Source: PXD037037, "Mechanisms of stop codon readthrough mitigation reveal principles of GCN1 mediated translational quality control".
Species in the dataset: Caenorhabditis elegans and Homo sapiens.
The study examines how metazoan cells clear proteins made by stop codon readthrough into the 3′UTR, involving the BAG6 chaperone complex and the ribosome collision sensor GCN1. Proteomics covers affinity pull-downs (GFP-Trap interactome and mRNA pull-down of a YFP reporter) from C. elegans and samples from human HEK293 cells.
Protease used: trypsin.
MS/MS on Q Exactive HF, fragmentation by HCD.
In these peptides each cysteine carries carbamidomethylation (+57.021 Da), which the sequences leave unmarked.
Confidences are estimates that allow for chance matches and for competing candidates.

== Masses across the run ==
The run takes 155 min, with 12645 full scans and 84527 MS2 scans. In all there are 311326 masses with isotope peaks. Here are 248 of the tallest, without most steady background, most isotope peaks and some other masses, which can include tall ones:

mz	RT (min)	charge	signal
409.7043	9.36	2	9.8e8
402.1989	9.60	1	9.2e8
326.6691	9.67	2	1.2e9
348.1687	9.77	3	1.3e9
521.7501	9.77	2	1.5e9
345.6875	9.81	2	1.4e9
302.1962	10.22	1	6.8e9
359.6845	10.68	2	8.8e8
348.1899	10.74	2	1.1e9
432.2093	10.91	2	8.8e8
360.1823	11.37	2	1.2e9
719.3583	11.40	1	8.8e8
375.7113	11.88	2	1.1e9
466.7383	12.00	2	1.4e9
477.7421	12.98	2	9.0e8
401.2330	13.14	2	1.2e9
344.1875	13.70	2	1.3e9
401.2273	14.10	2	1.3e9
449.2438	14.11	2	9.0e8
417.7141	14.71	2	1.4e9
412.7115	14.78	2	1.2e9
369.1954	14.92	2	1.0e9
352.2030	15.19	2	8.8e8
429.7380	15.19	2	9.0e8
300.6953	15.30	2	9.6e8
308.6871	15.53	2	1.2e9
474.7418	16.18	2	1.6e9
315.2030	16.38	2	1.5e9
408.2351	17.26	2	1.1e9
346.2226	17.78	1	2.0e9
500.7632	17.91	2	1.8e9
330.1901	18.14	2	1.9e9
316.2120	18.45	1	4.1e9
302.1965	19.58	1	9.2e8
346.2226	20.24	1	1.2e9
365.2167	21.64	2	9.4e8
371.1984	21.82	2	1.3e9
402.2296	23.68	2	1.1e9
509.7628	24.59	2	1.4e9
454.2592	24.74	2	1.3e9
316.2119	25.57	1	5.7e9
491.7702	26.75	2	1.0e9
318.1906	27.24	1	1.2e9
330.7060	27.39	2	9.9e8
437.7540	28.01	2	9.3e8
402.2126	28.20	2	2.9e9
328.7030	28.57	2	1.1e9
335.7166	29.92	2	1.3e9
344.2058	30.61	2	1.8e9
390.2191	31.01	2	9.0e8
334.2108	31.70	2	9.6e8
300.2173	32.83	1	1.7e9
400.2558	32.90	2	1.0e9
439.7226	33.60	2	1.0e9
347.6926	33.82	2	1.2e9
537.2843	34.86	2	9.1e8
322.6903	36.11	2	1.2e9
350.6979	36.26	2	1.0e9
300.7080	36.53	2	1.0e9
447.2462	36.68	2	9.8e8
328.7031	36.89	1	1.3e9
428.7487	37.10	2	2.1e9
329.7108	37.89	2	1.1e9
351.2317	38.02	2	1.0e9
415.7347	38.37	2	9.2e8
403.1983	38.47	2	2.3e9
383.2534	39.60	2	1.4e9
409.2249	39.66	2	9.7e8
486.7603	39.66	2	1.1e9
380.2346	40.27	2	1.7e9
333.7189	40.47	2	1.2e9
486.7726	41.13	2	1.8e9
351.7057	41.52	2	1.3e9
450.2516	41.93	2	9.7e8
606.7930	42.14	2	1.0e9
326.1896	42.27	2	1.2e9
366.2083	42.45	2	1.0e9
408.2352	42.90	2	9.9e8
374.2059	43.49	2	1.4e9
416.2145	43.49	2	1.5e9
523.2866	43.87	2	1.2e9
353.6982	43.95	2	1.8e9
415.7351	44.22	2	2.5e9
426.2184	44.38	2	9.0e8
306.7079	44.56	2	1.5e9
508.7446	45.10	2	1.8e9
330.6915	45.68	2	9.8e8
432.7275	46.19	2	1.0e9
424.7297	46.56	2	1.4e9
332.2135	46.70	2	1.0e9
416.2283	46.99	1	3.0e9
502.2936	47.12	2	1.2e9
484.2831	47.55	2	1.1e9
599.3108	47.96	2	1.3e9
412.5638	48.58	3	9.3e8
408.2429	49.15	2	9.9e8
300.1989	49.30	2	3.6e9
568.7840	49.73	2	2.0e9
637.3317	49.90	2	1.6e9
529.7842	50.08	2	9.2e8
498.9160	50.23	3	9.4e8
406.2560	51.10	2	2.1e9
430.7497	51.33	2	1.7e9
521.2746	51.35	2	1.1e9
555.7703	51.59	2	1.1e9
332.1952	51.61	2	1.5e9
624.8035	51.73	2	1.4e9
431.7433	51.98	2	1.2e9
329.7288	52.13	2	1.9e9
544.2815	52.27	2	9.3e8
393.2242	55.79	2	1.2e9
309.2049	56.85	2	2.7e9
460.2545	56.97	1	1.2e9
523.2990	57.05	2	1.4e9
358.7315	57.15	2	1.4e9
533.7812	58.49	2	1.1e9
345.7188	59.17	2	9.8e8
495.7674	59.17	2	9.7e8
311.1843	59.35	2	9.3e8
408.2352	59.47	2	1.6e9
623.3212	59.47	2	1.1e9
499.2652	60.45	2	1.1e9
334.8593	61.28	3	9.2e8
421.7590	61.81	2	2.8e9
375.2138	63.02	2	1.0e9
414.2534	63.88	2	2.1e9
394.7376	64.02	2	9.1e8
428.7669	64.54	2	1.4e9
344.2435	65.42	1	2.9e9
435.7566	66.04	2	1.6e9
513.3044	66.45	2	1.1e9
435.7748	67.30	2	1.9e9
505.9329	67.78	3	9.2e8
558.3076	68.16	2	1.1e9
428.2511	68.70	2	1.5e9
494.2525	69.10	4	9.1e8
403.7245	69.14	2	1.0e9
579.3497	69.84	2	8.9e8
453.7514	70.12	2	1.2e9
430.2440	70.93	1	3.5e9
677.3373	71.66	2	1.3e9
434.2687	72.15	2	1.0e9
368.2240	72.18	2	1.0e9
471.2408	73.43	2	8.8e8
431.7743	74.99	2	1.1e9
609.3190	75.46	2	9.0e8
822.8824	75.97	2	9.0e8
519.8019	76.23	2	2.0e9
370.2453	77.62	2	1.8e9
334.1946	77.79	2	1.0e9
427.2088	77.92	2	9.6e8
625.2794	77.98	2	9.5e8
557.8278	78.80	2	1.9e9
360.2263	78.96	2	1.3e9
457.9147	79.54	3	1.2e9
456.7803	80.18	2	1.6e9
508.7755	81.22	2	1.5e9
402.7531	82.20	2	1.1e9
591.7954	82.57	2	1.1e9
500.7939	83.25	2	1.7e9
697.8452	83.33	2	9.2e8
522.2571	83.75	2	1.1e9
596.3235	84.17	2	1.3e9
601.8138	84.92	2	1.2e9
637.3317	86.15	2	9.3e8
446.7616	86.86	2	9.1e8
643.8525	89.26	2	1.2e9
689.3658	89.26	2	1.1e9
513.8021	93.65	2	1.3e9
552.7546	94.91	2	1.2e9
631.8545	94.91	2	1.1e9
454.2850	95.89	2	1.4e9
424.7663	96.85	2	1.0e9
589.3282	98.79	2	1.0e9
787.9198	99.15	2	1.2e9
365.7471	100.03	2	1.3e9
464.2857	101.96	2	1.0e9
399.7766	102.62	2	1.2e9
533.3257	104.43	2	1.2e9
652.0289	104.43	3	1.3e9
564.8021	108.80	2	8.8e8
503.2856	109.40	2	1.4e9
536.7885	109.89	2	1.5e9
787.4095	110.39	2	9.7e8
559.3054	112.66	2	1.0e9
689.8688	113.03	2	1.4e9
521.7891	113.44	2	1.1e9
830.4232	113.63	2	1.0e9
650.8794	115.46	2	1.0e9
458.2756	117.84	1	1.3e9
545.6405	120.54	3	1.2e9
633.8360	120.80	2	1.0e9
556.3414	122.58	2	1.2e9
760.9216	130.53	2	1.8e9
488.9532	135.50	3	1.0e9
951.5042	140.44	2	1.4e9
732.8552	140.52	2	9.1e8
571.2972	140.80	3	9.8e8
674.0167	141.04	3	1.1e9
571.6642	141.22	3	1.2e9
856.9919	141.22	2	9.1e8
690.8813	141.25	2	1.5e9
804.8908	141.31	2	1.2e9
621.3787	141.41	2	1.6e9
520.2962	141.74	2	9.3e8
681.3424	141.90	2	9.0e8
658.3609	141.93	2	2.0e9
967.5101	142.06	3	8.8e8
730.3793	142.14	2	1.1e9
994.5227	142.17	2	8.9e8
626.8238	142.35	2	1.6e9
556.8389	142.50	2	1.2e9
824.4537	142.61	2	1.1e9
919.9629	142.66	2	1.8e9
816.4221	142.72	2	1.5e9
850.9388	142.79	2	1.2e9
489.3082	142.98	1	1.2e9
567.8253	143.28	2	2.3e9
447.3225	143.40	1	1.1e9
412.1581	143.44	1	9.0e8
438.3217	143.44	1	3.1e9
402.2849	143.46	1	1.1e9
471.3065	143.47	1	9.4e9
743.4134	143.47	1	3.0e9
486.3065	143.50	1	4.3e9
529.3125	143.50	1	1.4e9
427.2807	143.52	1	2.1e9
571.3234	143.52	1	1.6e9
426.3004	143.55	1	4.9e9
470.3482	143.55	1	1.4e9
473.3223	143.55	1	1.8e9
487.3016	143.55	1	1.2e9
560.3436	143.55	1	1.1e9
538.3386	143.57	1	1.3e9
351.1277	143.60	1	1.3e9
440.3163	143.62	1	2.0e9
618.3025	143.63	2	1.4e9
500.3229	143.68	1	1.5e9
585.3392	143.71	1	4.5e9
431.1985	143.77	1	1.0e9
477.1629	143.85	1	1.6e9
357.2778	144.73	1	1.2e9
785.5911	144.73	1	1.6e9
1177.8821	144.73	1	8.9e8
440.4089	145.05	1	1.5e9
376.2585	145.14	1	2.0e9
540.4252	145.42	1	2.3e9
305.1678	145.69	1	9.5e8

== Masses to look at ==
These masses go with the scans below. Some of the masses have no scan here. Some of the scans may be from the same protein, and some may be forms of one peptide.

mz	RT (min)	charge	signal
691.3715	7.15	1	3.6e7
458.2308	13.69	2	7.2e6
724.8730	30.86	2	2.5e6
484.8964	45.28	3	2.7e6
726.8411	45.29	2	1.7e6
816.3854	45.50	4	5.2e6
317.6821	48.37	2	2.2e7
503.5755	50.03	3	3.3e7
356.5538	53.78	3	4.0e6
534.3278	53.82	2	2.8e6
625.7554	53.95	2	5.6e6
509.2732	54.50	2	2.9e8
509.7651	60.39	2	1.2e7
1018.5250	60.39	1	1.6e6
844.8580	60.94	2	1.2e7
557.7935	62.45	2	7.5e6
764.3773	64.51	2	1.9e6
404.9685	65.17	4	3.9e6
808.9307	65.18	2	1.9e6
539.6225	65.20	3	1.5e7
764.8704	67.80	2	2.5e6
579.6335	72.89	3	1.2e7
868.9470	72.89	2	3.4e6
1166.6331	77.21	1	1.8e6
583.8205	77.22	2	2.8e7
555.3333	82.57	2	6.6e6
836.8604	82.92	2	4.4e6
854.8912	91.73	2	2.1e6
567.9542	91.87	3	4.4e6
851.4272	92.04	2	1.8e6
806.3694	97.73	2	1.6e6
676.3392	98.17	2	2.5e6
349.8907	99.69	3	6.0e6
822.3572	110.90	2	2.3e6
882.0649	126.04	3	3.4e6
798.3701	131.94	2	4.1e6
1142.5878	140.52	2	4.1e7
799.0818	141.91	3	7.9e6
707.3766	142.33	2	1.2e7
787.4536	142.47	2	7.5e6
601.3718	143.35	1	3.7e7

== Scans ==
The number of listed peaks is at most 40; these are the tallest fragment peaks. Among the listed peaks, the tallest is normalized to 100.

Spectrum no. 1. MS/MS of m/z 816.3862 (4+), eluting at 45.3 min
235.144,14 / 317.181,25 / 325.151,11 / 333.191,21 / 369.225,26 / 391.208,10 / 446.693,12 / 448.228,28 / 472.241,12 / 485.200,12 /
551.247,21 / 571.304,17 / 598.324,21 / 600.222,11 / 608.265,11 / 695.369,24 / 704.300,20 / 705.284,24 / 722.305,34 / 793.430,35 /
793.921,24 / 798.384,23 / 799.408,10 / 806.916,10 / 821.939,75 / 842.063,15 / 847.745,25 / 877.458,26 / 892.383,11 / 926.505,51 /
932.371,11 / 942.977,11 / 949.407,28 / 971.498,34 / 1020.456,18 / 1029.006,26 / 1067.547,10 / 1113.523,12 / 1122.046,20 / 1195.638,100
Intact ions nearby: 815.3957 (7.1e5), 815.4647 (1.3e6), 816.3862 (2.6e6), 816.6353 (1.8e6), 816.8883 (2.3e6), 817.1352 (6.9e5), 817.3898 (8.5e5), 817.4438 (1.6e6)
Ranking: {"GPP(+15.99)GPEGNP(+15.99)GGAGEDGNQGPVGHP(+15.99)GVP(+15.99)GRP(+15.99)GIP(+15.99)GK": 0.35}
From: Cuticle collagen 8 (col-8, P18833), if the peptide is right
Fragment matches: 317.181: y3; 926.505: y9; 1195.638: y12; 598.324: y12(2+); 695.369: y14(2+); 793.430: y16(2+); 821.939: y17(2+); 942.977: y19(2+); 971.498: y20(2+); 1029.006: y21(2+); 1122.046: y23(2+); 847.745: y27(3+); 325.151: b4; 551.247: b6; 608.265: b7; 722.305: b8; 892.383: b10; 949.407: b11; 1020.456: b12; 877.458: y18-NH3(2+); 1113.523: y23-NH3(2+); 704.300: b8-H2O; 705.284: b8-NH3; 932.371: b11-NH3; 391.208: PVGH internal; 485.200: P(+15.99)GGAGE internal

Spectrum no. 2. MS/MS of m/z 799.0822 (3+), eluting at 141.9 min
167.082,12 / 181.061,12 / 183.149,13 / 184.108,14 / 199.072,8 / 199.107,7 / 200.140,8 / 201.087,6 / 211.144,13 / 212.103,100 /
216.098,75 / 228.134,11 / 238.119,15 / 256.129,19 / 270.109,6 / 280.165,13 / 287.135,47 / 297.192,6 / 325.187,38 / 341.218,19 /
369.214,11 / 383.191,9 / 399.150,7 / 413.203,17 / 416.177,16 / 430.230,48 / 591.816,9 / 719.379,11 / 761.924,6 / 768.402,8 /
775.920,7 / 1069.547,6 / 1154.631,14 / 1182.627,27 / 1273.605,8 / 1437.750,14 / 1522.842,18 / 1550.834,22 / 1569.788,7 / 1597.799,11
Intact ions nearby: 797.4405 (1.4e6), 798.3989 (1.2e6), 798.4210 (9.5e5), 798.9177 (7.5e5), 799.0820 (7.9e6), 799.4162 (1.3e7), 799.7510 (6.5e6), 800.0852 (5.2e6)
Ranking: {"SQAEPGLDQTRPFGIPTGLPNLS": 0.60}
From: Probable mitochondrial import inner membrane translocase subunit tim-17B.1 (timm-17B.1, O44477), if the peptide is right
Fragment matches: 430.230: y4; 216.098: b2; 287.135: b3; 416.177: b4; 1597.799: b15; 413.203: y4-NH3; 199.072: b2-NH3; 270.109: b3-NH3; 399.150: b4-NH3; 238.119: PTG-H2O internal; 256.129: PTG internal; 325.187: LPN internal; 369.214: GIPT internal; 383.191: PGLD internal

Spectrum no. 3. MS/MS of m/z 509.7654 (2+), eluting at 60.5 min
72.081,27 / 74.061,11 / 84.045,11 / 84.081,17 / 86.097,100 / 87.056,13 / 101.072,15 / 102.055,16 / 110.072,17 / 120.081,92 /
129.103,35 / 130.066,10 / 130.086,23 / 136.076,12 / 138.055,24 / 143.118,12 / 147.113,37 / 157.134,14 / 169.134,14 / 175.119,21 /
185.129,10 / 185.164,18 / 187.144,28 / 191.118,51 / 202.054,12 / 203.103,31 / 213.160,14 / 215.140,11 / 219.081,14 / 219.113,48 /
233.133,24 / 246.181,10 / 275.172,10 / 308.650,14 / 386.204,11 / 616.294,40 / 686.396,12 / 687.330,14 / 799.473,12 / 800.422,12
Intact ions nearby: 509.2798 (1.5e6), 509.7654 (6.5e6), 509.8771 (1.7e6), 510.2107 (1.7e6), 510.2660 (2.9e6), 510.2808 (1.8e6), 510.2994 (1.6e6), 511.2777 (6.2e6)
Ranking: {"FALAPN(+0.98)EQK": 0.95}
From: Cytochrome b-c1 complex subunit 8 (CELE_F45H10.2, O45525)
Fragment matches: 147.113: y1; 275.172: y2; 616.294: y5; 308.650: y5(2+); 687.330: y6; 800.422: y7; 219.113: b2; 129.103: y1-H2O; 130.086: y1-NH3; 386.204: y3-H2O; 191.118: a2; 157.134: AL-CO internal; 185.129: AL internal; 84.045: immonium E-H2O; 84.081: immonium K-NH3; 86.097: immonium L/I; 101.072: immonium Q; 102.055: immonium E; 120.081: immonium F

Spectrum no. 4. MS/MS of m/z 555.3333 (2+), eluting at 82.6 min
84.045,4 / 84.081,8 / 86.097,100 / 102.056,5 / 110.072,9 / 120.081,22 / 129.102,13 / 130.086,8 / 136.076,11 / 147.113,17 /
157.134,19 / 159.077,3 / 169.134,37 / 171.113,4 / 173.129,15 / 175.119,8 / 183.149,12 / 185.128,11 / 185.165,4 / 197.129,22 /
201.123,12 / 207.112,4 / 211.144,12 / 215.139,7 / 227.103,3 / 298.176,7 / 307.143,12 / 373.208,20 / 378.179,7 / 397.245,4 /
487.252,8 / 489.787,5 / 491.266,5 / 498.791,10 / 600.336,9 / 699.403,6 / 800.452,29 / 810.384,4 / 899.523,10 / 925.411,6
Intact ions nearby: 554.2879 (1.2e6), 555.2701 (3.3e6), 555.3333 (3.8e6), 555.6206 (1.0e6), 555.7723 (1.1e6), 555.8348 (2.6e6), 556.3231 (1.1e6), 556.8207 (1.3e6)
Ranking: {"IPVTVINPEK": 0.99}
From: Tripeptidyl-peptidase 2 (tpp-2, Q09541)
Fragment matches: 147.113: y1; 373.208: y3; 487.252: y4; 600.336: y5; 699.403: y6; 800.452: y7; 899.523: y8; 498.791: y9(2+); 211.144: b2; 129.102: y1-H2O; 130.086: y1-NH3; 489.787: y9-H2O(2+); 183.149: a2; 169.134: PV-CO internal; 173.129: VT-CO internal; 197.129: PV internal; 201.123: VT internal; 227.103: PE internal; 298.176: PVT internal; 397.245: PVTV internal; 84.045: immonium E-H2O; 84.081: immonium K-NH3; 86.097: immonium L/I; 102.056: immonium E
Further peaks fit a co-eluting peptide: IADGFDLACK/2 at m/z 555.27, with 185.128: b2; 307.143: y2; 378.179: y3; 491.266: y4; 810.384: y7; 925.411: y8

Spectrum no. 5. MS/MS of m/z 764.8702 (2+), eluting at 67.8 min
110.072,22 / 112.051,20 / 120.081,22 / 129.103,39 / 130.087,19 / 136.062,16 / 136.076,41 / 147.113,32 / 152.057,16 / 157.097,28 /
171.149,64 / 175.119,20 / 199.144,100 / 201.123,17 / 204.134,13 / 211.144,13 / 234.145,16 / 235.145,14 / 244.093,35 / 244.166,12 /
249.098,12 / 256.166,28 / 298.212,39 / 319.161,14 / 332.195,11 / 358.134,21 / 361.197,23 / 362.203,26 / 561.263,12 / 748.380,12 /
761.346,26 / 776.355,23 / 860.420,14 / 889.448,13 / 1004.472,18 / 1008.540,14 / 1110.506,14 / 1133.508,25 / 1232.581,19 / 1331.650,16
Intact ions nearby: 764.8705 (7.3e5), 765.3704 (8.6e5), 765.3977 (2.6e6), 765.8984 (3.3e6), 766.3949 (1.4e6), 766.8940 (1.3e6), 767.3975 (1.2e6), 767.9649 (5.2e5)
Ranking: {"GVVYSYVAENQN(+0.98)GK": 0.98}
From: Probable glycylpeptide N-tetradecanoyltransferase (nmt-1, P46548)
Fragment matches: 147.113: y1; 204.134: y2; 319.161: y3; 561.263: y5; 761.346: y7; 860.420: y8; 1110.506: y10; 157.097: b2; 256.166: b3; 130.087: y1-NH3; 129.103: a2; 358.134: NQN(+0.98) internal; 136.076: immonium Y

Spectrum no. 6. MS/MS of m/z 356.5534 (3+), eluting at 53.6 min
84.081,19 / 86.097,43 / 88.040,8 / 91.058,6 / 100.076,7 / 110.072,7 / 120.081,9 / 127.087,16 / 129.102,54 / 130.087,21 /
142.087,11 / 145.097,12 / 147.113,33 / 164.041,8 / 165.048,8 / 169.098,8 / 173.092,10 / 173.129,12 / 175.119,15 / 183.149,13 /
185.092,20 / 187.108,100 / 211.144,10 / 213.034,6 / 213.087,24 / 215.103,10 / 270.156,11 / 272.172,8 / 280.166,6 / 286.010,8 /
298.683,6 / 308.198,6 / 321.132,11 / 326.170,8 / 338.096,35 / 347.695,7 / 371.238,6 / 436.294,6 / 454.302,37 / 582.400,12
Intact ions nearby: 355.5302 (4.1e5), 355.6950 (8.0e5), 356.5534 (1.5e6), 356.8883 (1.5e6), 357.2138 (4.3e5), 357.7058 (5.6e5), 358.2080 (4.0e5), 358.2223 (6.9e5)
Ranking: {"DVATVKPPLK": 0.90}
From: Mitochondrial proton/calcium exchanger protein (letm-1, Q9XVL7)
Fragment matches: 147.113: y1; 454.302: y4; 582.400: y5; 215.103: b2; 129.102: y1-H2O; 130.087: y1-NH3; 436.294: y4-H2O; 347.695: b7-NH3(2+); 88.040: a1; 187.108: a2; 145.097: AT-CO internal; 173.092: AT internal; 183.149: PL-CO internal; 211.144: PL internal; 308.198: PPL internal; 84.081: immonium K-NH3; 86.097: immonium L/I

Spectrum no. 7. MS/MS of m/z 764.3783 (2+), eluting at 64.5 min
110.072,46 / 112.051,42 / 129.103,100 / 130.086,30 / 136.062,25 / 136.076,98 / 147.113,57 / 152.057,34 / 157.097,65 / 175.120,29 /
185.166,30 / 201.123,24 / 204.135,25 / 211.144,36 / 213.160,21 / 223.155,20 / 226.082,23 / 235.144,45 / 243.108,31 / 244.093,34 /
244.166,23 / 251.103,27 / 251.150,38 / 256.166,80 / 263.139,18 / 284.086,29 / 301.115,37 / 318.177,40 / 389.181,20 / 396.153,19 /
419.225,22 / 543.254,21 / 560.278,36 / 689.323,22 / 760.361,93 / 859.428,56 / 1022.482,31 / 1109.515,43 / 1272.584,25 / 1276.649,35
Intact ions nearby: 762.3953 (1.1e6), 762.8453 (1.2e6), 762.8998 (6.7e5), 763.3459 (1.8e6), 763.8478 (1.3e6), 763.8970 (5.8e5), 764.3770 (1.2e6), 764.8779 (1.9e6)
Against scan 5, this peptide measures about 0.98 Da lighter. Shared peaks include that scan's b2, b3, y1 and y2. Moved by the same mass: that scan's y3 to 318.177, y5 to 560.278, y7 to 760.361, y8 to 859.428, y10 to 1109.515.
Ranking: {"GVVYSYVAENQNGK": 0.99}
From: Probable glycylpeptide N-tetradecanoyltransferase (nmt-1, P46548)
Fragment matches: 147.113: y1; 204.135: y2; 318.177: y3; 560.278: y5; 689.323: y6; 760.361: y7; 859.428: y8; 1022.482: y9; 1109.515: y10; 1272.584: y11; 157.097: b2; 256.166: b3; 419.225: b4; 130.086: y1-NH3; 543.254: y5-NH3; 129.103: a2; 226.082: EN-H2O internal; 235.144: VY-CO internal; 243.108: NQ internal; 244.093: EN internal; 251.103: YS internal; 263.139: VY internal; 136.076: immonium Y

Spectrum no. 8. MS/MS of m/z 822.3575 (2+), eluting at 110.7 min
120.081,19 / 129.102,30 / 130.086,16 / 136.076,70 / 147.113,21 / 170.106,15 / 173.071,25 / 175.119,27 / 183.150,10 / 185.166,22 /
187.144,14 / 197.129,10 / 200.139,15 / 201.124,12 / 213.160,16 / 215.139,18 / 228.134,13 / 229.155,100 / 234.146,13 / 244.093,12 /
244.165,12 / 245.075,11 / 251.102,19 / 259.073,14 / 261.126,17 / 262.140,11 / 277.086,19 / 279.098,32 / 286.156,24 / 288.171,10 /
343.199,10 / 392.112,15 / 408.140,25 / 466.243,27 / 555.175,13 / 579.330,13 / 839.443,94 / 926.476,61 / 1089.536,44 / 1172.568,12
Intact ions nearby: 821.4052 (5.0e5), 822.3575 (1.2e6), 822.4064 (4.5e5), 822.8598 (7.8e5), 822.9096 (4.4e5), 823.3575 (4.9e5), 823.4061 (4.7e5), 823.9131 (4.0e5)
Ranking: {"YDEM(+15.99)YSPYLGSFR": 0.99}
From: Uncharacterized protein (B0379.1, Q9XU45)
Fragment matches: 175.119: y1; 466.243: y4; 579.330: y5; 839.443: y7; 926.476: y8; 1089.536: y9; 279.098: b2; 408.140: b3; 555.175: b4; 1172.568: y10-CH4SO; 251.102: a2; 245.075: DE internal; 259.073: EM(+15.99)-H2O internal; 261.126: PY internal; 277.086: EM(+15.99) internal; 392.112: DEM(+15.99) internal; 120.081: immonium F; 136.076: immonium Y

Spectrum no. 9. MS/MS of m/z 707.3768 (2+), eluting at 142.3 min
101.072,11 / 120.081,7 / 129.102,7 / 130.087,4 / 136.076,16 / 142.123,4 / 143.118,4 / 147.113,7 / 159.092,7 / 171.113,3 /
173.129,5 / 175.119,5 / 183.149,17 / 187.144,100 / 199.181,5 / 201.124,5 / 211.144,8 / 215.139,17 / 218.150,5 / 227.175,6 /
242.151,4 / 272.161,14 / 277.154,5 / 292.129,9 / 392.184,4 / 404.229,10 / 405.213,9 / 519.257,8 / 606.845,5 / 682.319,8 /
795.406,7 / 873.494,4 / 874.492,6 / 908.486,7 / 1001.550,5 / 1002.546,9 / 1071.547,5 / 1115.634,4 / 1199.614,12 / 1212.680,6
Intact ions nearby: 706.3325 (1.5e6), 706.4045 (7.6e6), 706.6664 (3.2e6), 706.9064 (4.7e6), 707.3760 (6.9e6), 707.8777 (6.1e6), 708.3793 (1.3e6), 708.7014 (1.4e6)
Ranking: {"TIGAYLLYDWAK": 0.99}
From: Cytochrome b-c1 complex subunit 8 (CELE_F45H10.2, O45525)
Fragment matches: 147.113: y1; 218.150: y2; 404.229: y3; 519.257: y4; 682.319: y5; 795.406: y6; 908.486: y7; 1071.547: y8; 1199.614: y10; 215.139: b2; 272.161: b3; 129.102: y1-H2O; 130.087: y1-NH3; 201.124: y2-NH3; 187.144: a2; 143.118: IG-CO internal; 171.113: IG internal; 199.181: LL-CO internal; 227.175: LL internal; 242.151: IGA internal; 277.154: YL internal; 292.129: GAY internal; 392.184: LYD internal; 405.213: IGAY internal; 136.076: immonium Y; 159.092: immonium W

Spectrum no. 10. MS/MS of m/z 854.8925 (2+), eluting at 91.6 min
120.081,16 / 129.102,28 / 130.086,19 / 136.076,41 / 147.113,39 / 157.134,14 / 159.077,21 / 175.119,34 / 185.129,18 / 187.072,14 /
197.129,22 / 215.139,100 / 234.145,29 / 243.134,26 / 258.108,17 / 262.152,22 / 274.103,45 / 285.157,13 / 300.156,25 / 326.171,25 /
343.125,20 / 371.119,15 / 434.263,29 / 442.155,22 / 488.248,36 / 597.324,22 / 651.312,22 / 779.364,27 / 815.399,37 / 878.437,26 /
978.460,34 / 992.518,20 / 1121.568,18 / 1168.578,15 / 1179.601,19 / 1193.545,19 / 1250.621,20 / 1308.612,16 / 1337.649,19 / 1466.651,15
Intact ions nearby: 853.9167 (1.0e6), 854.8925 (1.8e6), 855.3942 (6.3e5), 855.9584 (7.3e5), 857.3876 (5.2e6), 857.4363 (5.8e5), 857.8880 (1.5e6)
Ranking: {"EITGDSQYSMYSLSK": 0.99}
From: NadR/Ttd14 AAA domain-containing protein (unc-132, O01619)
Fragment matches: 147.113: y1; 234.145: y2; 434.263: y4; 597.324: y5; 815.399: y7; 978.460: y8; 1193.545: y10; 1466.651: y13; 243.134: b2; 129.102: y1-H2O; 130.086: y1-NH3; 326.171: b3-H2O; 215.139: a2; 159.077: TG internal; 274.103: TGD internal; 136.076: immonium Y
Further peaks fit a co-eluting peptide: LADASEELVQYPESR/2 at m/z 853.92, with 175.119: y1; 185.129: b2; 262.152: y2; 300.156: b3; 488.248: y4; 651.312: y5; 779.364: y6; 878.437: y7

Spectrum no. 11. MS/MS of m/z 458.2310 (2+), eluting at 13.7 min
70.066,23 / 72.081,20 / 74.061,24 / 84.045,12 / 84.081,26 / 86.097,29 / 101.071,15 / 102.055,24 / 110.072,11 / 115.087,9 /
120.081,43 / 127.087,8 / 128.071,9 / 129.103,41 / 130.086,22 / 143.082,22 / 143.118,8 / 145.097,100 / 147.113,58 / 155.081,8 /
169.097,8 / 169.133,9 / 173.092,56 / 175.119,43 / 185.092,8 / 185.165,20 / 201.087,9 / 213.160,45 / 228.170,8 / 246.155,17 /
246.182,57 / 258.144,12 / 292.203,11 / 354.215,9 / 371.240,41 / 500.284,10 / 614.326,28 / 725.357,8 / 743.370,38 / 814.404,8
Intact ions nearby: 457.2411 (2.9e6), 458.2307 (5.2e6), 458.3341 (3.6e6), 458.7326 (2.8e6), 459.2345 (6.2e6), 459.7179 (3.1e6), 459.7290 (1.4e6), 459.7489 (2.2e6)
Ranking: {"TAENEPVR": 0.99}
From: 26S proteasome non-ATPase regulatory subunit 1 (rpn-2, Q18115)
Fragment matches: 175.119: y1; 371.240: y3; 500.284: y4; 614.326: y5; 743.370: y6; 814.404: y7; 173.092: b2; 354.215: y3-NH3; 725.357: y6-H2O; 155.081: b2-H2O; 74.061: a1; 145.097: a2; 201.087: AE internal; 70.066: immonium P; 72.081: immonium V; 84.045: immonium E-H2O; 102.055: immonium E

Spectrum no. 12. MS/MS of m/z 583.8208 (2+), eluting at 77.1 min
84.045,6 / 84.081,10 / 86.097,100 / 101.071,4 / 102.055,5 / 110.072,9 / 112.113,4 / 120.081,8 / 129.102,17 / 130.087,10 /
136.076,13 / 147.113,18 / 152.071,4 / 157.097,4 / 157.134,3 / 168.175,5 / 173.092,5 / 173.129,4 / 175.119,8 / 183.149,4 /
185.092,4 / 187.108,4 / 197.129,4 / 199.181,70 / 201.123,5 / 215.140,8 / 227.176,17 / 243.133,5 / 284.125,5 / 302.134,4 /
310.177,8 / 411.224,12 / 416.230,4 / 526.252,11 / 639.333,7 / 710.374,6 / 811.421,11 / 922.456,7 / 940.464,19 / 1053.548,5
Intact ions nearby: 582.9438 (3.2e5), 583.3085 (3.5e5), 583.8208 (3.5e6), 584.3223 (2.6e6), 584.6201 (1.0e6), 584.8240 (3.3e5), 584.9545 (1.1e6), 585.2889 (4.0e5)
Ranking: {"IIETAIDTYK": 0.99}
From: 26S proteasome non-ATPase regulatory subunit 1 (rpn-2, Q18115)
Fragment matches: 147.113: y1; 310.177: y2; 411.224: y3; 526.252: y4; 639.333: y5; 710.374: y6; 811.421: y7; 940.464: y8; 1053.548: y9; 227.176: b2; 129.102: y1-H2O; 130.087: y1-NH3; 922.456: y8-H2O; 199.181: a2; 173.092: TA internal; 215.140: IE-CO internal; 243.133: IE internal; 284.125: ETA-H2O internal; 302.134: ETA internal; 84.045: immonium E-H2O; 84.081: immonium K-NH3; 86.097: immonium L/I; 102.055: immonium E; 136.076: immonium Y

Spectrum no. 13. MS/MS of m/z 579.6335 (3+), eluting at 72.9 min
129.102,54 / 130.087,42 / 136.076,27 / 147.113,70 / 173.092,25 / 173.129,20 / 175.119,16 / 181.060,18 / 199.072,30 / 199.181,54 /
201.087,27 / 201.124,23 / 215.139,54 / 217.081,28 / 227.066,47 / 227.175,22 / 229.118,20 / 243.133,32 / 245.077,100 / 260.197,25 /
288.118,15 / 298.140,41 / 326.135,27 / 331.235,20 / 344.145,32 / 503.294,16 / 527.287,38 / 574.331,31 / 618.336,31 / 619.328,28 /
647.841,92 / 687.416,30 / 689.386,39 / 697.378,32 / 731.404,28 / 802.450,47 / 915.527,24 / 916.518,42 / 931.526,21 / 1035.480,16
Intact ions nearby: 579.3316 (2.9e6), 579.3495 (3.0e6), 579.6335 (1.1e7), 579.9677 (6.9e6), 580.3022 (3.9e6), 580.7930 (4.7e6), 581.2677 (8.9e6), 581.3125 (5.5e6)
Ranking: {"EDVVGPSHNIAASEALK": 0.99}
From: Tripeptidyl-peptidase 2 (tpp-2, Q09541)
Fragment matches: 147.113: y1; 260.197: y2; 331.235: y3; 689.386: y7; 916.518: y9; 527.287: y10(2+); 619.328: y12(2+); 647.841: y13(2+); 697.378: y14(2+); 245.077: b2; 344.145: b3; 129.102: y1-H2O; 130.087: y1-NH3; 227.066: b2-H2O; 326.135: b3-H2O; 217.081: a2; 173.092: EA-CO internal; 201.087: EA internal; 288.118: ASE internal

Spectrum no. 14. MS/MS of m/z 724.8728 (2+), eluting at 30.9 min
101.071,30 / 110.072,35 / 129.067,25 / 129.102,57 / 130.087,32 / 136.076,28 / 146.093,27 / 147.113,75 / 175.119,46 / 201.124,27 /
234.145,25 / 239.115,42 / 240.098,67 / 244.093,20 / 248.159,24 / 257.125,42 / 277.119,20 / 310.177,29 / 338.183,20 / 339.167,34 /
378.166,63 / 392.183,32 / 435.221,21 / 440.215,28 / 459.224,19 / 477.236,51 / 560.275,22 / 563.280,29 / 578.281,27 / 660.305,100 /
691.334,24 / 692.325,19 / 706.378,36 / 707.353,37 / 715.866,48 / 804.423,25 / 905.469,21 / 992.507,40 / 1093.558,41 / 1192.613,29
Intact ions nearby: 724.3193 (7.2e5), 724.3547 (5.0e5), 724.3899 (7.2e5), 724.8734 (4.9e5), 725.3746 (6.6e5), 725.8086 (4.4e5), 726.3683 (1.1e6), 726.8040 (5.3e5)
Ranking: {"QQVTSTLQQNSSK": 0.99}
From: Mitochondrial proton/calcium exchanger protein (letm-1, Q9XVL7)
Fragment matches: 147.113: y1; 234.145: y2; 435.221: y4; 563.280: y5; 691.334: y6; 804.423: y7; 905.469: y8; 992.507: y9; 1093.558: y10; 1192.613: y11; 257.125: b2; 129.102: y1-H2O; 130.087: y1-NH3; 239.115: b2-H2O; 240.098: b2-NH3; 338.183: b3-H2O; 339.167: b3-NH3; 440.215: b4-NH3; 101.071: a1; 715.866: precursor-H2O(2+); 201.124: VT internal

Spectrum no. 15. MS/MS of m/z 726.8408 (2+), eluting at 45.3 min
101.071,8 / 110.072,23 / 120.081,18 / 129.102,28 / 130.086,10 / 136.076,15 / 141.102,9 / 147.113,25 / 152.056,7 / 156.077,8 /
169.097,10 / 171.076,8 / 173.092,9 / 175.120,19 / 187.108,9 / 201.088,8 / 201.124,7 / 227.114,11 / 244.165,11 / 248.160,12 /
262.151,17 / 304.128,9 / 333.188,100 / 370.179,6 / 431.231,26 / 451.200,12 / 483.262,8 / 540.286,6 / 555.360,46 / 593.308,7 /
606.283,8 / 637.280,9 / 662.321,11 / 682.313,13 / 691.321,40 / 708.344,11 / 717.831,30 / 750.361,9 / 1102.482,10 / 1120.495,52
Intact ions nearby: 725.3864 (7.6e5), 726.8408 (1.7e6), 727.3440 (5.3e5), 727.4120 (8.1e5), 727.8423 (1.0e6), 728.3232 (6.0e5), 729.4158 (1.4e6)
Ranking: {"EAEFDRVASDSRA": 0.99}
From: Coatomer subunit epsilon (cope-1, O62246)
Fragment matches: 333.188: y3; 606.283: y6; 431.231: y8(2+); 662.321: y12(2+); 201.088: b2; 1120.495: b10; 682.313: b12(2+); 451.200: b8-NH3(2+); 1102.482: b10-H2O; 173.092: a2; 717.831: precursor-H2O(2+); 120.081: immonium F

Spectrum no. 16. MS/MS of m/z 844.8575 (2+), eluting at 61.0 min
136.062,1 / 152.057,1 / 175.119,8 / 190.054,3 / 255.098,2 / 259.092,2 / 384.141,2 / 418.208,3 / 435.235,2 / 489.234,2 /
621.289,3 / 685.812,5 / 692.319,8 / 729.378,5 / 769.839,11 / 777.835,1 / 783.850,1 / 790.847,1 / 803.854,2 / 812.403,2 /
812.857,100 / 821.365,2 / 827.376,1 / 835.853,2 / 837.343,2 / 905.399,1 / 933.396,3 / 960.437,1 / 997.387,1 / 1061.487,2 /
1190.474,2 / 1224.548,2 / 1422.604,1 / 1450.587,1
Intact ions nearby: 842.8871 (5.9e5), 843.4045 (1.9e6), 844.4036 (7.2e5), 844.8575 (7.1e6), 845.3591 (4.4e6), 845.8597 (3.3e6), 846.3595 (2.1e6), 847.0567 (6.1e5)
Ranking: {"(+42.01)-M(+15.99)EEYTREPCPYR": 0.99}
From: Probable mitochondrial import inner membrane translocase subunit tim-17B.1 (timm-17B.1, O44477)
Fragment matches: 175.119: y1; 435.235: y3; 692.319: y5; 821.365: y6; 489.234: y7(2+); 621.289: y9(2+); 685.812: y10(2+); 190.054: b1; 997.387: b7; 418.208: y3-NH3; 960.437: y7-NH3; 1061.487: y8-NH3; 1224.548: y9-NH3; 255.098: b2-CH4SO; 384.141: b3-CH4SO; 933.396: b7-CH4SO; 1190.474: b9-CH4SO; 1450.587: b11-CH4SO; 812.857: precursor-CH4SO(2+); 835.853: precursor-H2O(2+)

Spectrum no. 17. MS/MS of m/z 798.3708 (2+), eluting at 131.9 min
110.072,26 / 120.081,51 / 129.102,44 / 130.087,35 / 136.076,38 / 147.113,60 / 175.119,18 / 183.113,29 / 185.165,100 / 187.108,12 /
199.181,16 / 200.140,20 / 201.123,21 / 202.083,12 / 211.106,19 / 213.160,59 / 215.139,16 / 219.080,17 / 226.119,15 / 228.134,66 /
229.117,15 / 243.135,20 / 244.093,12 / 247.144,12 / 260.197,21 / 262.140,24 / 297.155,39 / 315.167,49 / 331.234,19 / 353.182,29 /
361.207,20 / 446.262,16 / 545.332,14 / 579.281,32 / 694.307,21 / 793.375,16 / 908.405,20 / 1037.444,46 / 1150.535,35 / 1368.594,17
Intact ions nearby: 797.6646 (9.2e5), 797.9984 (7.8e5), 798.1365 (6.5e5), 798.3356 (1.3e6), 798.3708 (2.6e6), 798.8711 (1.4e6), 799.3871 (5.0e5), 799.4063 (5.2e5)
Ranking: {"LNSMIEDVDSMVDK": 0.99}
From: Mitochondrial proton/calcium exchanger protein (letm-1, Q9XVL7)
Fragment matches: 147.113: y1; 262.140: y2; 361.207: y3; 579.281: y5; 694.307: y6; 793.375: y7; 908.405: y8; 1037.444: y9; 1150.535: y10; 1368.594: y12; 228.134: b2; 315.167: b3; 129.102: y1-H2O; 130.087: y1-NH3; 211.106: b2-NH3; 297.155: b3-H2O; 200.140: a2; 202.083: NS internal; 215.139: IE-CO internal; 219.080: SM internal; 243.135: IE internal

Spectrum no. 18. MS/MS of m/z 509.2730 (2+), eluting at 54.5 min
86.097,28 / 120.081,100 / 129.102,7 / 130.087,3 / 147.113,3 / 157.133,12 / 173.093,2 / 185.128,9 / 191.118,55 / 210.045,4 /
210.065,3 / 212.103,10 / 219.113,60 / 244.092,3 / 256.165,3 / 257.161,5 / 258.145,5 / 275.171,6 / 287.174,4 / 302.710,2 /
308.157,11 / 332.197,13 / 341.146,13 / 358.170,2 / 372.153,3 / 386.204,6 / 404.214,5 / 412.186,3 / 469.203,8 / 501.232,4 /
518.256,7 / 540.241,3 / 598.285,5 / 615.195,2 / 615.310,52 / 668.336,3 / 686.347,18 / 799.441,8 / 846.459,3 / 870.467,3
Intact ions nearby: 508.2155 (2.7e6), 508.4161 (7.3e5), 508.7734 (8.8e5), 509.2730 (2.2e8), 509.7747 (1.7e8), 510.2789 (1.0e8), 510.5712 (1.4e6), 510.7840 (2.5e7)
Against scan 3, this peptide measures about 0.98 Da lighter. Shared peaks include that scan's b2, y1 and y2. Moved by the same mass, divided by the ion's charge: that scan's y5 to 615.310, y5(2+) to 308.157, y6 to 686.347.
Ranking: {"FALAPNEQK": 0.99}
From: Cytochrome b-c1 complex subunit 8 (CELE_F45H10.2, O45525)
Fragment matches: 147.113: y1; 275.171: y2; 404.214: y3; 518.256: y4; 615.310: y5; 308.157: y5(2+); 686.347: y6; 870.467: y8; 219.113: b2; 332.197: b3; 129.102: y1-H2O; 130.087: y1-NH3; 257.161: y2-H2O; 258.145: y2-NH3; 386.204: y3-H2O; 501.232: y4-NH3; 598.285: y5-NH3; 668.336: y6-H2O; 191.118: a2; 157.133: AL-CO internal; 185.128: AL internal; 212.103: PN internal; 244.092: NE internal; 256.165: ALA internal; 341.146: PNE internal; 372.153: NEQ internal; 469.203: PNEQ internal; 86.097: immonium L/I; 120.081: immonium F

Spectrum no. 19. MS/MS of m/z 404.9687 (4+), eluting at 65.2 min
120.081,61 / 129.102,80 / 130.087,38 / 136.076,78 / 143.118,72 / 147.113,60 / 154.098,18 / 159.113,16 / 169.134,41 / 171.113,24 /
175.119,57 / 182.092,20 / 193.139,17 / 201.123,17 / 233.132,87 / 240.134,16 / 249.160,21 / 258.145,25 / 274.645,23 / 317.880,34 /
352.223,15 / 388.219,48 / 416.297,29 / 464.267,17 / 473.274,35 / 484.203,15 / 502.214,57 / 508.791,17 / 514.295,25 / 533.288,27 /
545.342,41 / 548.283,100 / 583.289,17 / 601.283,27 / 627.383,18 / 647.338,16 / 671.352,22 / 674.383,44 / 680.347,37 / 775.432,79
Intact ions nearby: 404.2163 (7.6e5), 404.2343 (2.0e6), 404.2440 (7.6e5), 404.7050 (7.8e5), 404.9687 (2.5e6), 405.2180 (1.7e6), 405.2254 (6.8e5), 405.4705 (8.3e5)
Ranking: {"KEDEVAGLTEEIRK": 0.99}
From: Mitochondrial proton/calcium exchanger protein (letm-1, Q9XVL7)
Fragment matches: 147.113: y1; 416.297: y3; 545.342: y4; 674.383: y5; 775.432: y6; 388.219: y6(2+); 473.274: y8(2+); 508.791: y9(2+); 258.145: b2; 502.214: b4; 601.283: b5; 129.102: y1-H2O; 130.087: y1-NH3; 464.267: y8-H2O(2+); 671.352: y12-H2O(2+); 240.134: b2-H2O; 484.203: b4-H2O; 143.118: VA-CO internal; 171.113: VA internal

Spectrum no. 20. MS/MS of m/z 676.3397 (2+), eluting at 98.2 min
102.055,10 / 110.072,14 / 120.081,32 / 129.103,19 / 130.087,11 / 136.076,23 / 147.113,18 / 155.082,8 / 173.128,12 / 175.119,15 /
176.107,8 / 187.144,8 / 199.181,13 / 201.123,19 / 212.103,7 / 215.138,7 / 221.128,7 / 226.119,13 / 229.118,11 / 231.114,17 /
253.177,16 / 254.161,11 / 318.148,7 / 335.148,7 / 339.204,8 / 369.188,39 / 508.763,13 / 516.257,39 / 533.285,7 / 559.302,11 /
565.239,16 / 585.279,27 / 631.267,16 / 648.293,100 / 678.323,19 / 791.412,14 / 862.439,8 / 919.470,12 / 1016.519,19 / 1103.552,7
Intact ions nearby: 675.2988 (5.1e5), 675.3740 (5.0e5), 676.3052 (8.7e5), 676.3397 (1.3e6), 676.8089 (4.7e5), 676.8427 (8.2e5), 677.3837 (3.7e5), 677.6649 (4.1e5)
Ranking: {"FTSPGALITECR": 0.99}
From: RRM domain-containing protein (rbm-28, O62325)
Fragment matches: 175.119: y1; 335.148: y2; 565.239: y4; 678.323: y5; 791.412: y6; 862.439: y7; 919.470: y8; 1016.519: y9; 508.763: y9(2+); 1103.552: y10; 231.114: b2-H2O; 318.148: b3-H2O; 221.128: a2; 226.119: PGA internal; 339.204: PGAL internal; 102.055: immonium E; 120.081: immonium F

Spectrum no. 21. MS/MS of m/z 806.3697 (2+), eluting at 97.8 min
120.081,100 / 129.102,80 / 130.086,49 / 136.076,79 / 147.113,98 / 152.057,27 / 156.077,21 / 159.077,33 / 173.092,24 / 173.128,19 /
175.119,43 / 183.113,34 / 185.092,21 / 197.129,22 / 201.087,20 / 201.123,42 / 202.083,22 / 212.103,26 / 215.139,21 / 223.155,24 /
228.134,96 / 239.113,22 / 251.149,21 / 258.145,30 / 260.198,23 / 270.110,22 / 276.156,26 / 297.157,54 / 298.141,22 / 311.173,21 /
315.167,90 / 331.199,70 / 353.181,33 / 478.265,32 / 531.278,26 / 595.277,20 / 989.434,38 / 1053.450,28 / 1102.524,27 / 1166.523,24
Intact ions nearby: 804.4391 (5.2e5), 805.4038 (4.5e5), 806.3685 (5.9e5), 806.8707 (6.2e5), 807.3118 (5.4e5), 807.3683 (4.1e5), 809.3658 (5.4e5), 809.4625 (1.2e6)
Compared with scan 17, the neutral mass is about 16.00 Da heavier. The peaks in common include that scan's b2, b3 and y1. Shifted by that mass: that scan's y5 to 595.277, y9 to 1053.450, y10 to 1166.523.
Ranking: {"LNSMIEDVDSM(+15.99)VDK": 0.90}
From: Mitochondrial proton/calcium exchanger protein (letm-1, Q9XVL7)
Fragment matches: 147.113: y1; 595.277: y5; 1053.450: y9; 1166.523: y10; 228.134: b2; 315.167: b3; 129.102: y1-H2O; 130.086: y1-NH3; 531.278: y5-CH4SO; 1102.524: y10-CH4SO; 297.157: b3-H2O; 298.141: b3-NH3

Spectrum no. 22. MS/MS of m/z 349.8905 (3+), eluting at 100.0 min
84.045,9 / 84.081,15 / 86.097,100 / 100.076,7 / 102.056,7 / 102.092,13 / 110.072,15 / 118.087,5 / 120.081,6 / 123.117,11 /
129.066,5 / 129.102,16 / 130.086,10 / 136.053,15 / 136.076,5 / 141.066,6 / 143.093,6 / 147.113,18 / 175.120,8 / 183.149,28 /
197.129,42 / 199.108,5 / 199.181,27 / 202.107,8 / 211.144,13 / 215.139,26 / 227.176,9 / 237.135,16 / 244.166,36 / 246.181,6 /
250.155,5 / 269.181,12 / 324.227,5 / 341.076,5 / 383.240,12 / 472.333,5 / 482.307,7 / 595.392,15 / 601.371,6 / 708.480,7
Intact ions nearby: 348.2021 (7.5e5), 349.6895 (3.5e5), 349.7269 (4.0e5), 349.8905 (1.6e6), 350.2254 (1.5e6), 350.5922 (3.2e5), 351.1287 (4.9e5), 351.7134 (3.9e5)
Ranking: {"ELPLLVHVK": 0.99}
From: Tripeptidyl-peptidase 2 (tpp-2, Q09541)
Fragment matches: 147.113: y1; 246.181: y2; 383.240: y3; 482.307: y4; 595.392: y5; 708.480: y6; 269.181: y7(3+); 129.102: y1-H2O; 130.086: y1-NH3; 102.056: a1; 215.139: a2; 324.227: LPL internal; 84.045: immonium E-H2O; 84.081: immonium K-NH3; 86.097: immonium L/I; 110.072: immonium H

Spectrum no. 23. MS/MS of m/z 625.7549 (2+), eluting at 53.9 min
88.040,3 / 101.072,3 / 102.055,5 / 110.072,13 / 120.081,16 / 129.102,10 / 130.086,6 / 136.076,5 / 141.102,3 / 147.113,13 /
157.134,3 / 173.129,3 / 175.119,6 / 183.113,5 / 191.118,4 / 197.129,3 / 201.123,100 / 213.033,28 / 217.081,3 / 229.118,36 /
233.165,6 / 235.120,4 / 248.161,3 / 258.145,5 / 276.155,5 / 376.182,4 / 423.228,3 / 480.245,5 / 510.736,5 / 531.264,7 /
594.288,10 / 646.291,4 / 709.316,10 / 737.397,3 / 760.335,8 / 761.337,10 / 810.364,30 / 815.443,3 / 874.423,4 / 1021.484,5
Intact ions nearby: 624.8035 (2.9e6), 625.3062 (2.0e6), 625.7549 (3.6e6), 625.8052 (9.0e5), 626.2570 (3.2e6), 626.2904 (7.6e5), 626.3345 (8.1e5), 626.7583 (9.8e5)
Ranking: unknown

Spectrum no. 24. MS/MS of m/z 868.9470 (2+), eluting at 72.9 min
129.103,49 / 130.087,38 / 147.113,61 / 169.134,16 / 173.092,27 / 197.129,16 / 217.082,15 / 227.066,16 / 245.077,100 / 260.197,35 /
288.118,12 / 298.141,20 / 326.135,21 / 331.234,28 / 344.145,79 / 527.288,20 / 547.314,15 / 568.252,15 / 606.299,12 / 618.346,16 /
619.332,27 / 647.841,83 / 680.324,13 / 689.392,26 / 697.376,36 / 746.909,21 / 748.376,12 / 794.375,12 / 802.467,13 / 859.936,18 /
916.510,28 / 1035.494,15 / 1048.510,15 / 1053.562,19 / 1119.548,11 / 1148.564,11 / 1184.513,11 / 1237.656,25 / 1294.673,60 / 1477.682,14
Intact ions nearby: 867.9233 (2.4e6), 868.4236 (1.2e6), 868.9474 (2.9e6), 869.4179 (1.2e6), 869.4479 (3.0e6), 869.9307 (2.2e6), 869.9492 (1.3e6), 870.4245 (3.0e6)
Same neutral mass as scan 13, at another charge and at about the same time. Shared peaks include scan 13's y1, y2, y3, y9, y10(2+), y12(2+), y13(2+) and y14(2+).
Ranking: {"EDVVGPSHNIAASEALK": 0.99}
From: Tripeptidyl-peptidase 2 (tpp-2, Q09541)
Fragment matches: 147.113: y1; 260.197: y2; 331.234: y3; 547.314: y5; 618.346: y6; 802.467: y8; 916.510: y9; 1053.562: y10; 527.288: y10(2+); 1237.656: y12; 619.332: y12(2+); 1294.673: y13; 647.841: y13(2+); 697.376: y14(2+); 746.909: y15(2+); 245.077: b2; 344.145: b3; 1048.510: b10; 1119.548: b11; 1477.682: b15; 129.103: y1-H2O; 130.087: y1-NH3; 227.066: b2-H2O; 326.135: b3-H2O; 217.082: a2; 859.936: precursor-H2O(2+); 288.118: ASE internal

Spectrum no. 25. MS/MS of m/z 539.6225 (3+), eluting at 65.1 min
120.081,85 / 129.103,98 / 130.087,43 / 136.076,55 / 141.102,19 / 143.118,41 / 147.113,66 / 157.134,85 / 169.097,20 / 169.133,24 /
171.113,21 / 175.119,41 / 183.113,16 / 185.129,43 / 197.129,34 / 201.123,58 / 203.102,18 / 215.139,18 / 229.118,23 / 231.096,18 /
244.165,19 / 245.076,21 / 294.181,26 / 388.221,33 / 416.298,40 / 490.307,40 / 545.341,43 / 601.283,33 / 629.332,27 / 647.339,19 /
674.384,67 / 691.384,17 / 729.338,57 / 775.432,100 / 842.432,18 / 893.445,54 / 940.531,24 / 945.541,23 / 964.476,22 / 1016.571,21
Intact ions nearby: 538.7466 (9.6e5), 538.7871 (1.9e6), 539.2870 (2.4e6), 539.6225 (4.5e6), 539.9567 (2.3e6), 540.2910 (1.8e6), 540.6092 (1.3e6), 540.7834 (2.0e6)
The same neutral mass as scan 19, in a different charge state and at about the same time. Shared peaks include that scan's b5, y1, y3, y4, y5, y6 and y6(2+).
Ranking: {"KEDEVAGLTEEIRK": 0.99}
From: Mitochondrial proton/calcium exchanger protein (letm-1, Q9XVL7)
Fragment matches: 147.113: y1; 416.298: y3; 545.341: y4; 674.384: y5; 775.432: y6; 388.221: y6(2+); 945.541: y8; 1016.571: y9; 601.283: b5; 729.338: b7; 842.432: b8; 129.103: y1-H2O; 130.087: y1-NH3

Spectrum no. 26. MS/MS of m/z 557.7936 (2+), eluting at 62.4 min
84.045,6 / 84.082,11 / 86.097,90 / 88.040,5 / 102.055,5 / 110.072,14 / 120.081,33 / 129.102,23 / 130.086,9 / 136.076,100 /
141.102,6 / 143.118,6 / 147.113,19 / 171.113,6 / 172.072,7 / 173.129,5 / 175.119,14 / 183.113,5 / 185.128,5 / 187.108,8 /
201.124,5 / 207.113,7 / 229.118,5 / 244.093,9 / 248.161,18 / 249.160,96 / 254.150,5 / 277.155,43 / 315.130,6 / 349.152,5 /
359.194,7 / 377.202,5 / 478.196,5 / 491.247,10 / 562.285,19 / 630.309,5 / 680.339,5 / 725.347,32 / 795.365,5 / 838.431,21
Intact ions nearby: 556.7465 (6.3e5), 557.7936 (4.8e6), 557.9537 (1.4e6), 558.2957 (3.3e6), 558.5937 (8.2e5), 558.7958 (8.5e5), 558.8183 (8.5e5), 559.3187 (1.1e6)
Ranking: {"LYIYANETK": 0.99}
From: Nuclear Pore complex Protein (npp-9, Q86G90)
Fragment matches: 147.113: y1; 248.161: y2; 377.202: y3; 491.247: y4; 562.285: y5; 725.347: y6; 838.431: y7; 277.155: b2; 129.102: y1-H2O; 130.086: y1-NH3; 359.194: y3-H2O; 249.160: a2; 244.093: NE internal; 315.130: ANE internal; 349.152: YAN internal; 478.196: YANE internal; 84.045: immonium E-H2O; 84.082: immonium K-NH3; 86.097: immonium L/I; 102.055: immonium E; 136.076: immonium Y

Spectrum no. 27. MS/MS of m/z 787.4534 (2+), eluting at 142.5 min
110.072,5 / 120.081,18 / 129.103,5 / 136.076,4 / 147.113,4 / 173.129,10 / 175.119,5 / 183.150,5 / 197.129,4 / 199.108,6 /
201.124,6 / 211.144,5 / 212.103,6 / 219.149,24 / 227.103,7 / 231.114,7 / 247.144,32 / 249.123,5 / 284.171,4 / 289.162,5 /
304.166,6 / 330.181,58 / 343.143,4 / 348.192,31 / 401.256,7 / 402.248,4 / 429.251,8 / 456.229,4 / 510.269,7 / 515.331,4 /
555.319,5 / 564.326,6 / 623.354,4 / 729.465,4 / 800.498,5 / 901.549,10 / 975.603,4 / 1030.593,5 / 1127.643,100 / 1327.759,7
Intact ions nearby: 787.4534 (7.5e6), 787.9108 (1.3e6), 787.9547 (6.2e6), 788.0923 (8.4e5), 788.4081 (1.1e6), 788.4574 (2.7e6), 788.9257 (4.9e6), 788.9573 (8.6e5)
Ranking: {"VFTVPETATILLGGR": 0.99}
From: NadR/Ttd14 AAA domain-containing protein (unc-132, O01619)
Fragment matches: 175.119: y1; 289.162: y3; 402.248: y4; 515.331: y5; 729.465: y7; 800.498: y8; 901.549: y9; 1030.593: y10; 1127.643: y11; 564.326: y11(2+); 1327.759: y13; 247.144: b2; 348.192: b3; 555.319: y11-H2O(2+); 330.181: b3-H2O; 429.251: b4-H2O; 219.149: a2; 173.129: TV-CO internal; 197.129: VP internal; 199.108: PE-CO internal; 201.124: TV internal; 227.103: PE internal; 231.114: FT-H2O internal; 249.123: FT internal; 120.081: immonium F

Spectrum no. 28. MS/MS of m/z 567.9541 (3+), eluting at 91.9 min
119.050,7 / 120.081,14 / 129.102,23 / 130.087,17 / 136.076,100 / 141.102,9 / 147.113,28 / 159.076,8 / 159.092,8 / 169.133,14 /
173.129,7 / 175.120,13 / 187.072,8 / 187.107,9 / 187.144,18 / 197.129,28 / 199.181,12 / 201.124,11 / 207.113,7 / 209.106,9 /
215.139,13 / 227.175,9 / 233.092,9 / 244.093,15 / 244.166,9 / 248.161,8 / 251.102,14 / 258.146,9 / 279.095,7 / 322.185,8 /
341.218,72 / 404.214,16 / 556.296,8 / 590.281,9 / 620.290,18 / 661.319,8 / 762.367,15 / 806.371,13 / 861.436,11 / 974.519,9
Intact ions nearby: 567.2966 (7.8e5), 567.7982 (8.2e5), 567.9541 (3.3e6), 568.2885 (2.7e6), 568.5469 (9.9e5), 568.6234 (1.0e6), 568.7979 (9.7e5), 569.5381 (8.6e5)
Ranking: {"YDQIAHLVTAADGAEK": 0.99}
From: NadR/Ttd14 AAA domain-containing protein (unc-132, O01619)
Fragment matches: 147.113: y1; 404.214: y4; 590.281: y6; 661.319: y7; 762.367: y8; 861.436: y9; 974.519: y10; 556.296: y11(2+); 279.095: b2; 129.102: y1-H2O; 130.087: y1-NH3; 258.146: y2-H2O; 251.102: a2; 244.093: ADG internal; 136.076: immonium Y

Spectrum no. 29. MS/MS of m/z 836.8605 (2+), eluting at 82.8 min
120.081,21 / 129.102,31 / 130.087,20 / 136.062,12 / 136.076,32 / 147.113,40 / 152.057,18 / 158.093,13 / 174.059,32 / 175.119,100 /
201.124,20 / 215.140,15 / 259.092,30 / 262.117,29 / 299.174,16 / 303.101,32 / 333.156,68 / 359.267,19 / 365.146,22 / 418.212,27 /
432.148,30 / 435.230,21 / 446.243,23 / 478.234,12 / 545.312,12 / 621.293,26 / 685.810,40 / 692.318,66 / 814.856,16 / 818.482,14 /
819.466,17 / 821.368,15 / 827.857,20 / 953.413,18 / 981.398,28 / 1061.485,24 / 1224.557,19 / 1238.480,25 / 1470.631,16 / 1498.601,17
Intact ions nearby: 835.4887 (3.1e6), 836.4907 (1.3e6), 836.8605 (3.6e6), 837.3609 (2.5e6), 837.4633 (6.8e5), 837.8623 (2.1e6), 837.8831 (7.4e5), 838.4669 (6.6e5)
Compared with scan 16, the neutral mass is about 15.99 Da lighter. Recurring here: that scan's y1, y3, y5, y6, y9(2+) and y10(2+). Shifted by that mass: scan 16's b1 to 174.059, b7 to 981.398.
Ranking: {"(+42.01)-MEEYTREPCPYR": 0.99}
From: Probable mitochondrial import inner membrane translocase subunit tim-17B.1 (timm-17B.1, O44477)
Fragment matches: 175.119: y1; 435.230: y3; 692.318: y5; 821.368: y6; 621.293: y9(2+); 685.810: y10(2+); 174.059: b1; 303.101: b2; 432.148: b3; 981.398: b7; 1238.480: b9; 1498.601: b11; 158.093: y1-NH3; 418.212: y3-NH3; 1061.485: y8-NH3; 1224.557: y9-NH3; 827.857: precursor-H2O(2+); 259.092: EE internal; 136.076: immonium Y

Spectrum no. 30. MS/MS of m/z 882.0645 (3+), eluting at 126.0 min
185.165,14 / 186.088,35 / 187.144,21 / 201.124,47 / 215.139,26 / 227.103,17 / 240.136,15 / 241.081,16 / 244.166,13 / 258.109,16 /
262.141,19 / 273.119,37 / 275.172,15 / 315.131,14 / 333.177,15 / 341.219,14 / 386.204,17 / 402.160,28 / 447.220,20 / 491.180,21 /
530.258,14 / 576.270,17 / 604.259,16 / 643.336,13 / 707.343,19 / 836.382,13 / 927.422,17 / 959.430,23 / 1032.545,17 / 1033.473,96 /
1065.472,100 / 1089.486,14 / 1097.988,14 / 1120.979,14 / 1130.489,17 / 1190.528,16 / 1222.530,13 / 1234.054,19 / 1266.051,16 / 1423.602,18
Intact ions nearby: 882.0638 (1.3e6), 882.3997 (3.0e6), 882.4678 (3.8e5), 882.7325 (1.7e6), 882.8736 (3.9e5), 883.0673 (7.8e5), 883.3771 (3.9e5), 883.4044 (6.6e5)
Ranking: {"ISGQEPDDEEYREFLELM(+15.99)NADK": 0.90}
From: Ectopic P granules protein 3 (epg-3, Q9XWU8)
Fragment matches: 262.141: y2; 333.177: y3; 447.220: y4; 707.343: y6; 836.382: y7; 959.430: y15(2+); 1065.472: y17(2+); 1222.530: y20(2+); 1266.051: y21(2+); 201.124: b2; 386.204: b4; 530.258: y5-CH4SO; 1033.473: y17-CH4SO(2+); 1120.979: y18-H2O(2+); 1190.528: y20-CH4SO(2+); 1234.054: y21-CH4SO(2+); 240.136: b3-H2O; 273.119: SGQ internal; 315.131: GQE internal; 402.160: SGQE internal

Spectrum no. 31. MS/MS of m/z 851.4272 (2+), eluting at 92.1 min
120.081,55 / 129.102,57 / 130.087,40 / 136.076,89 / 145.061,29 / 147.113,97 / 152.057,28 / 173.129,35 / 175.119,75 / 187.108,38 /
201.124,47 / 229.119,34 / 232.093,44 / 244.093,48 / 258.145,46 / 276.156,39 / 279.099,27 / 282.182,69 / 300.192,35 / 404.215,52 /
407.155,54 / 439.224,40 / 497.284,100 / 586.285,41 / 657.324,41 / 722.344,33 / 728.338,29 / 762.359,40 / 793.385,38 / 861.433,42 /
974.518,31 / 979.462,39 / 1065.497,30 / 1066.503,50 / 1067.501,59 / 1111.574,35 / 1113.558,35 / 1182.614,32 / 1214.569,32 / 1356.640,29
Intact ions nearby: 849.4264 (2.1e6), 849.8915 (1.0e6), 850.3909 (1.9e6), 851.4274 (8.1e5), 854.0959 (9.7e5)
The same neutral mass as scan 28, at another charge and at about the same time. Shared peaks include that scan's b2, y1, y4, y8, y9 and y10.
Ranking: {"YDQIAHLVTAADGAEK": 0.99}
From: NadR/Ttd14 AAA domain-containing protein (unc-132, O01619)
Fragment matches: 147.113: y1; 276.156: y2; 404.215: y4; 762.359: y8; 861.433: y9; 974.518: y10; 1111.574: y11; 1182.614: y12; 279.099: b2; 407.155: b3; 728.338: b6; 129.102: y1-H2O; 130.087: y1-NH3; 258.145: y2-H2O; 244.093: ADG internal; 136.076: immonium Y

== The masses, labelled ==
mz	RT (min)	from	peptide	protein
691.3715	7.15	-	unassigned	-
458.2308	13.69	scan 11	TAENEPVR	rpn-2
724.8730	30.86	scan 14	QQVTSTLQQNSSK	letm-1
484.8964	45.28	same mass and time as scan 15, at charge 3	EAEFDRVASDSRA	cope-1
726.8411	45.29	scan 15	EAEFDRVASDSRA	cope-1
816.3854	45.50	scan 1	GPP(+15.99)GPEGNP(+15.99)GGAGEDGNQGPVGHP(+15.99)GVP(+15.99)GRP(+15.99)GIP(+15.99)GK (only a guess)	col-8, if the peptide is right
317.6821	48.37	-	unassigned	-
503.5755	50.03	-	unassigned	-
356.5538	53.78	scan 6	DVATVKPPLK	letm-1
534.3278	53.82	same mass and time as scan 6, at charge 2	DVATVKPPLK	letm-1
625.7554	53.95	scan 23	unassigned	-
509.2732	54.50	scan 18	FALAPNEQK	Cytochrome b-c1 complex subunit 8 (O45525)
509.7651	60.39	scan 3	FALAPN(+0.98)EQK	Cytochrome b-c1 complex subunit 8 (O45525)
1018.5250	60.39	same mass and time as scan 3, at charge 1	FALAPN(+0.98)EQK	Cytochrome b-c1 complex subunit 8 (O45525)
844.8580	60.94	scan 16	(+42.01)-M(+15.99)EEYTREPCPYR	timm-17B.1
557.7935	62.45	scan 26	LYIYANETK	npp-9
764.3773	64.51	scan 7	GVVYSYVAENQNGK	nmt-1
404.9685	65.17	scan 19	KEDEVAGLTEEIRK	letm-1
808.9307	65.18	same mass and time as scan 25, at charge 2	KEDEVAGLTEEIRK	letm-1
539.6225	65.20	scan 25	KEDEVAGLTEEIRK	letm-1
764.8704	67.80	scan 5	GVVYSYVAENQN(+0.98)GK	nmt-1
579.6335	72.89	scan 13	EDVVGPSHNIAASEALK	tpp-2
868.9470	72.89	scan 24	EDVVGPSHNIAASEALK	tpp-2
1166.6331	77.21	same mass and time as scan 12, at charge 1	IIETAIDTYK	rpn-2
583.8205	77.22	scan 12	IIETAIDTYK	rpn-2
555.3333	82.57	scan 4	IPVTVINPEK	tpp-2
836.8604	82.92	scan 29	(+42.01)-MEEYTREPCPYR	timm-17B.1
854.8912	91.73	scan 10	EITGDSQYSMYSLSK	unc-132
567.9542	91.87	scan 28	YDQIAHLVTAADGAEK	unc-132
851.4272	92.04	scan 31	YDQIAHLVTAADGAEK	unc-132
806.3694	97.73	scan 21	LNSMIEDVDSM(+15.99)VDK	letm-1
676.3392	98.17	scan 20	FTSPGALITECR	rbm-28
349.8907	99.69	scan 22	ELPLLVHVK	tpp-2
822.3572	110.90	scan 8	YDEM(+15.99)YSPYLGSFR	Uncharacterized protein (Q9XU45)
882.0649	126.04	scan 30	ISGQEPDDEEYREFLELM(+15.99)NADK	epg-3
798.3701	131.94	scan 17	LNSMIEDVDSMVDK	letm-1
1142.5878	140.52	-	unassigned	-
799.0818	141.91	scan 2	SQAEPGLDQTRPFGIPTGLPNLS (uncertain)	timm-17B.1, if the peptide is right
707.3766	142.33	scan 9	TIGAYLLYDWAK	Cytochrome b-c1 complex subunit 8 (O45525)
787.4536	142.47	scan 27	VFTVPETATILLGGR	unc-132
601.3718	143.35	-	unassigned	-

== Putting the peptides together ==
- Scans 3, 9 and 18: 2 peptides of Cytochrome b-c1 complex subunit 8 (CELE_F45H10.2, O45525). These scans cover residues 24-32 and 61-72 of its 90 residues.
- Scans 4, 13, 22 and 24: 3 peptides of Tripeptidyl-peptidase 2 (tpp-2, Q09541). These scans cover residues 184-200, 688-697 and 961-969 of its 1374 residues.
- Scans 6, 14, 17, 19, 21 and 25: 4 peptides of Mitochondrial proton/calcium exchanger protein (letm-1, Q9XVL7). These scans cover residues 83-92, 562-575, 682-695 and 742-754 of its 770 residues.
- Scans 10, 27, 28 and 31: 3 peptides of NadR/Ttd14 AAA domain-containing protein (unc-132, O01619). These scans cover residues 136-150, 230-245 and 468-482 of its 501 residues.
- Scans 11 and 12: 2 peptides of 26S proteasome non-ATPase regulatory subunit 1 (rpn-2, Q18115). These scans cover residues 123-132 and 445-452 of its 965 residues.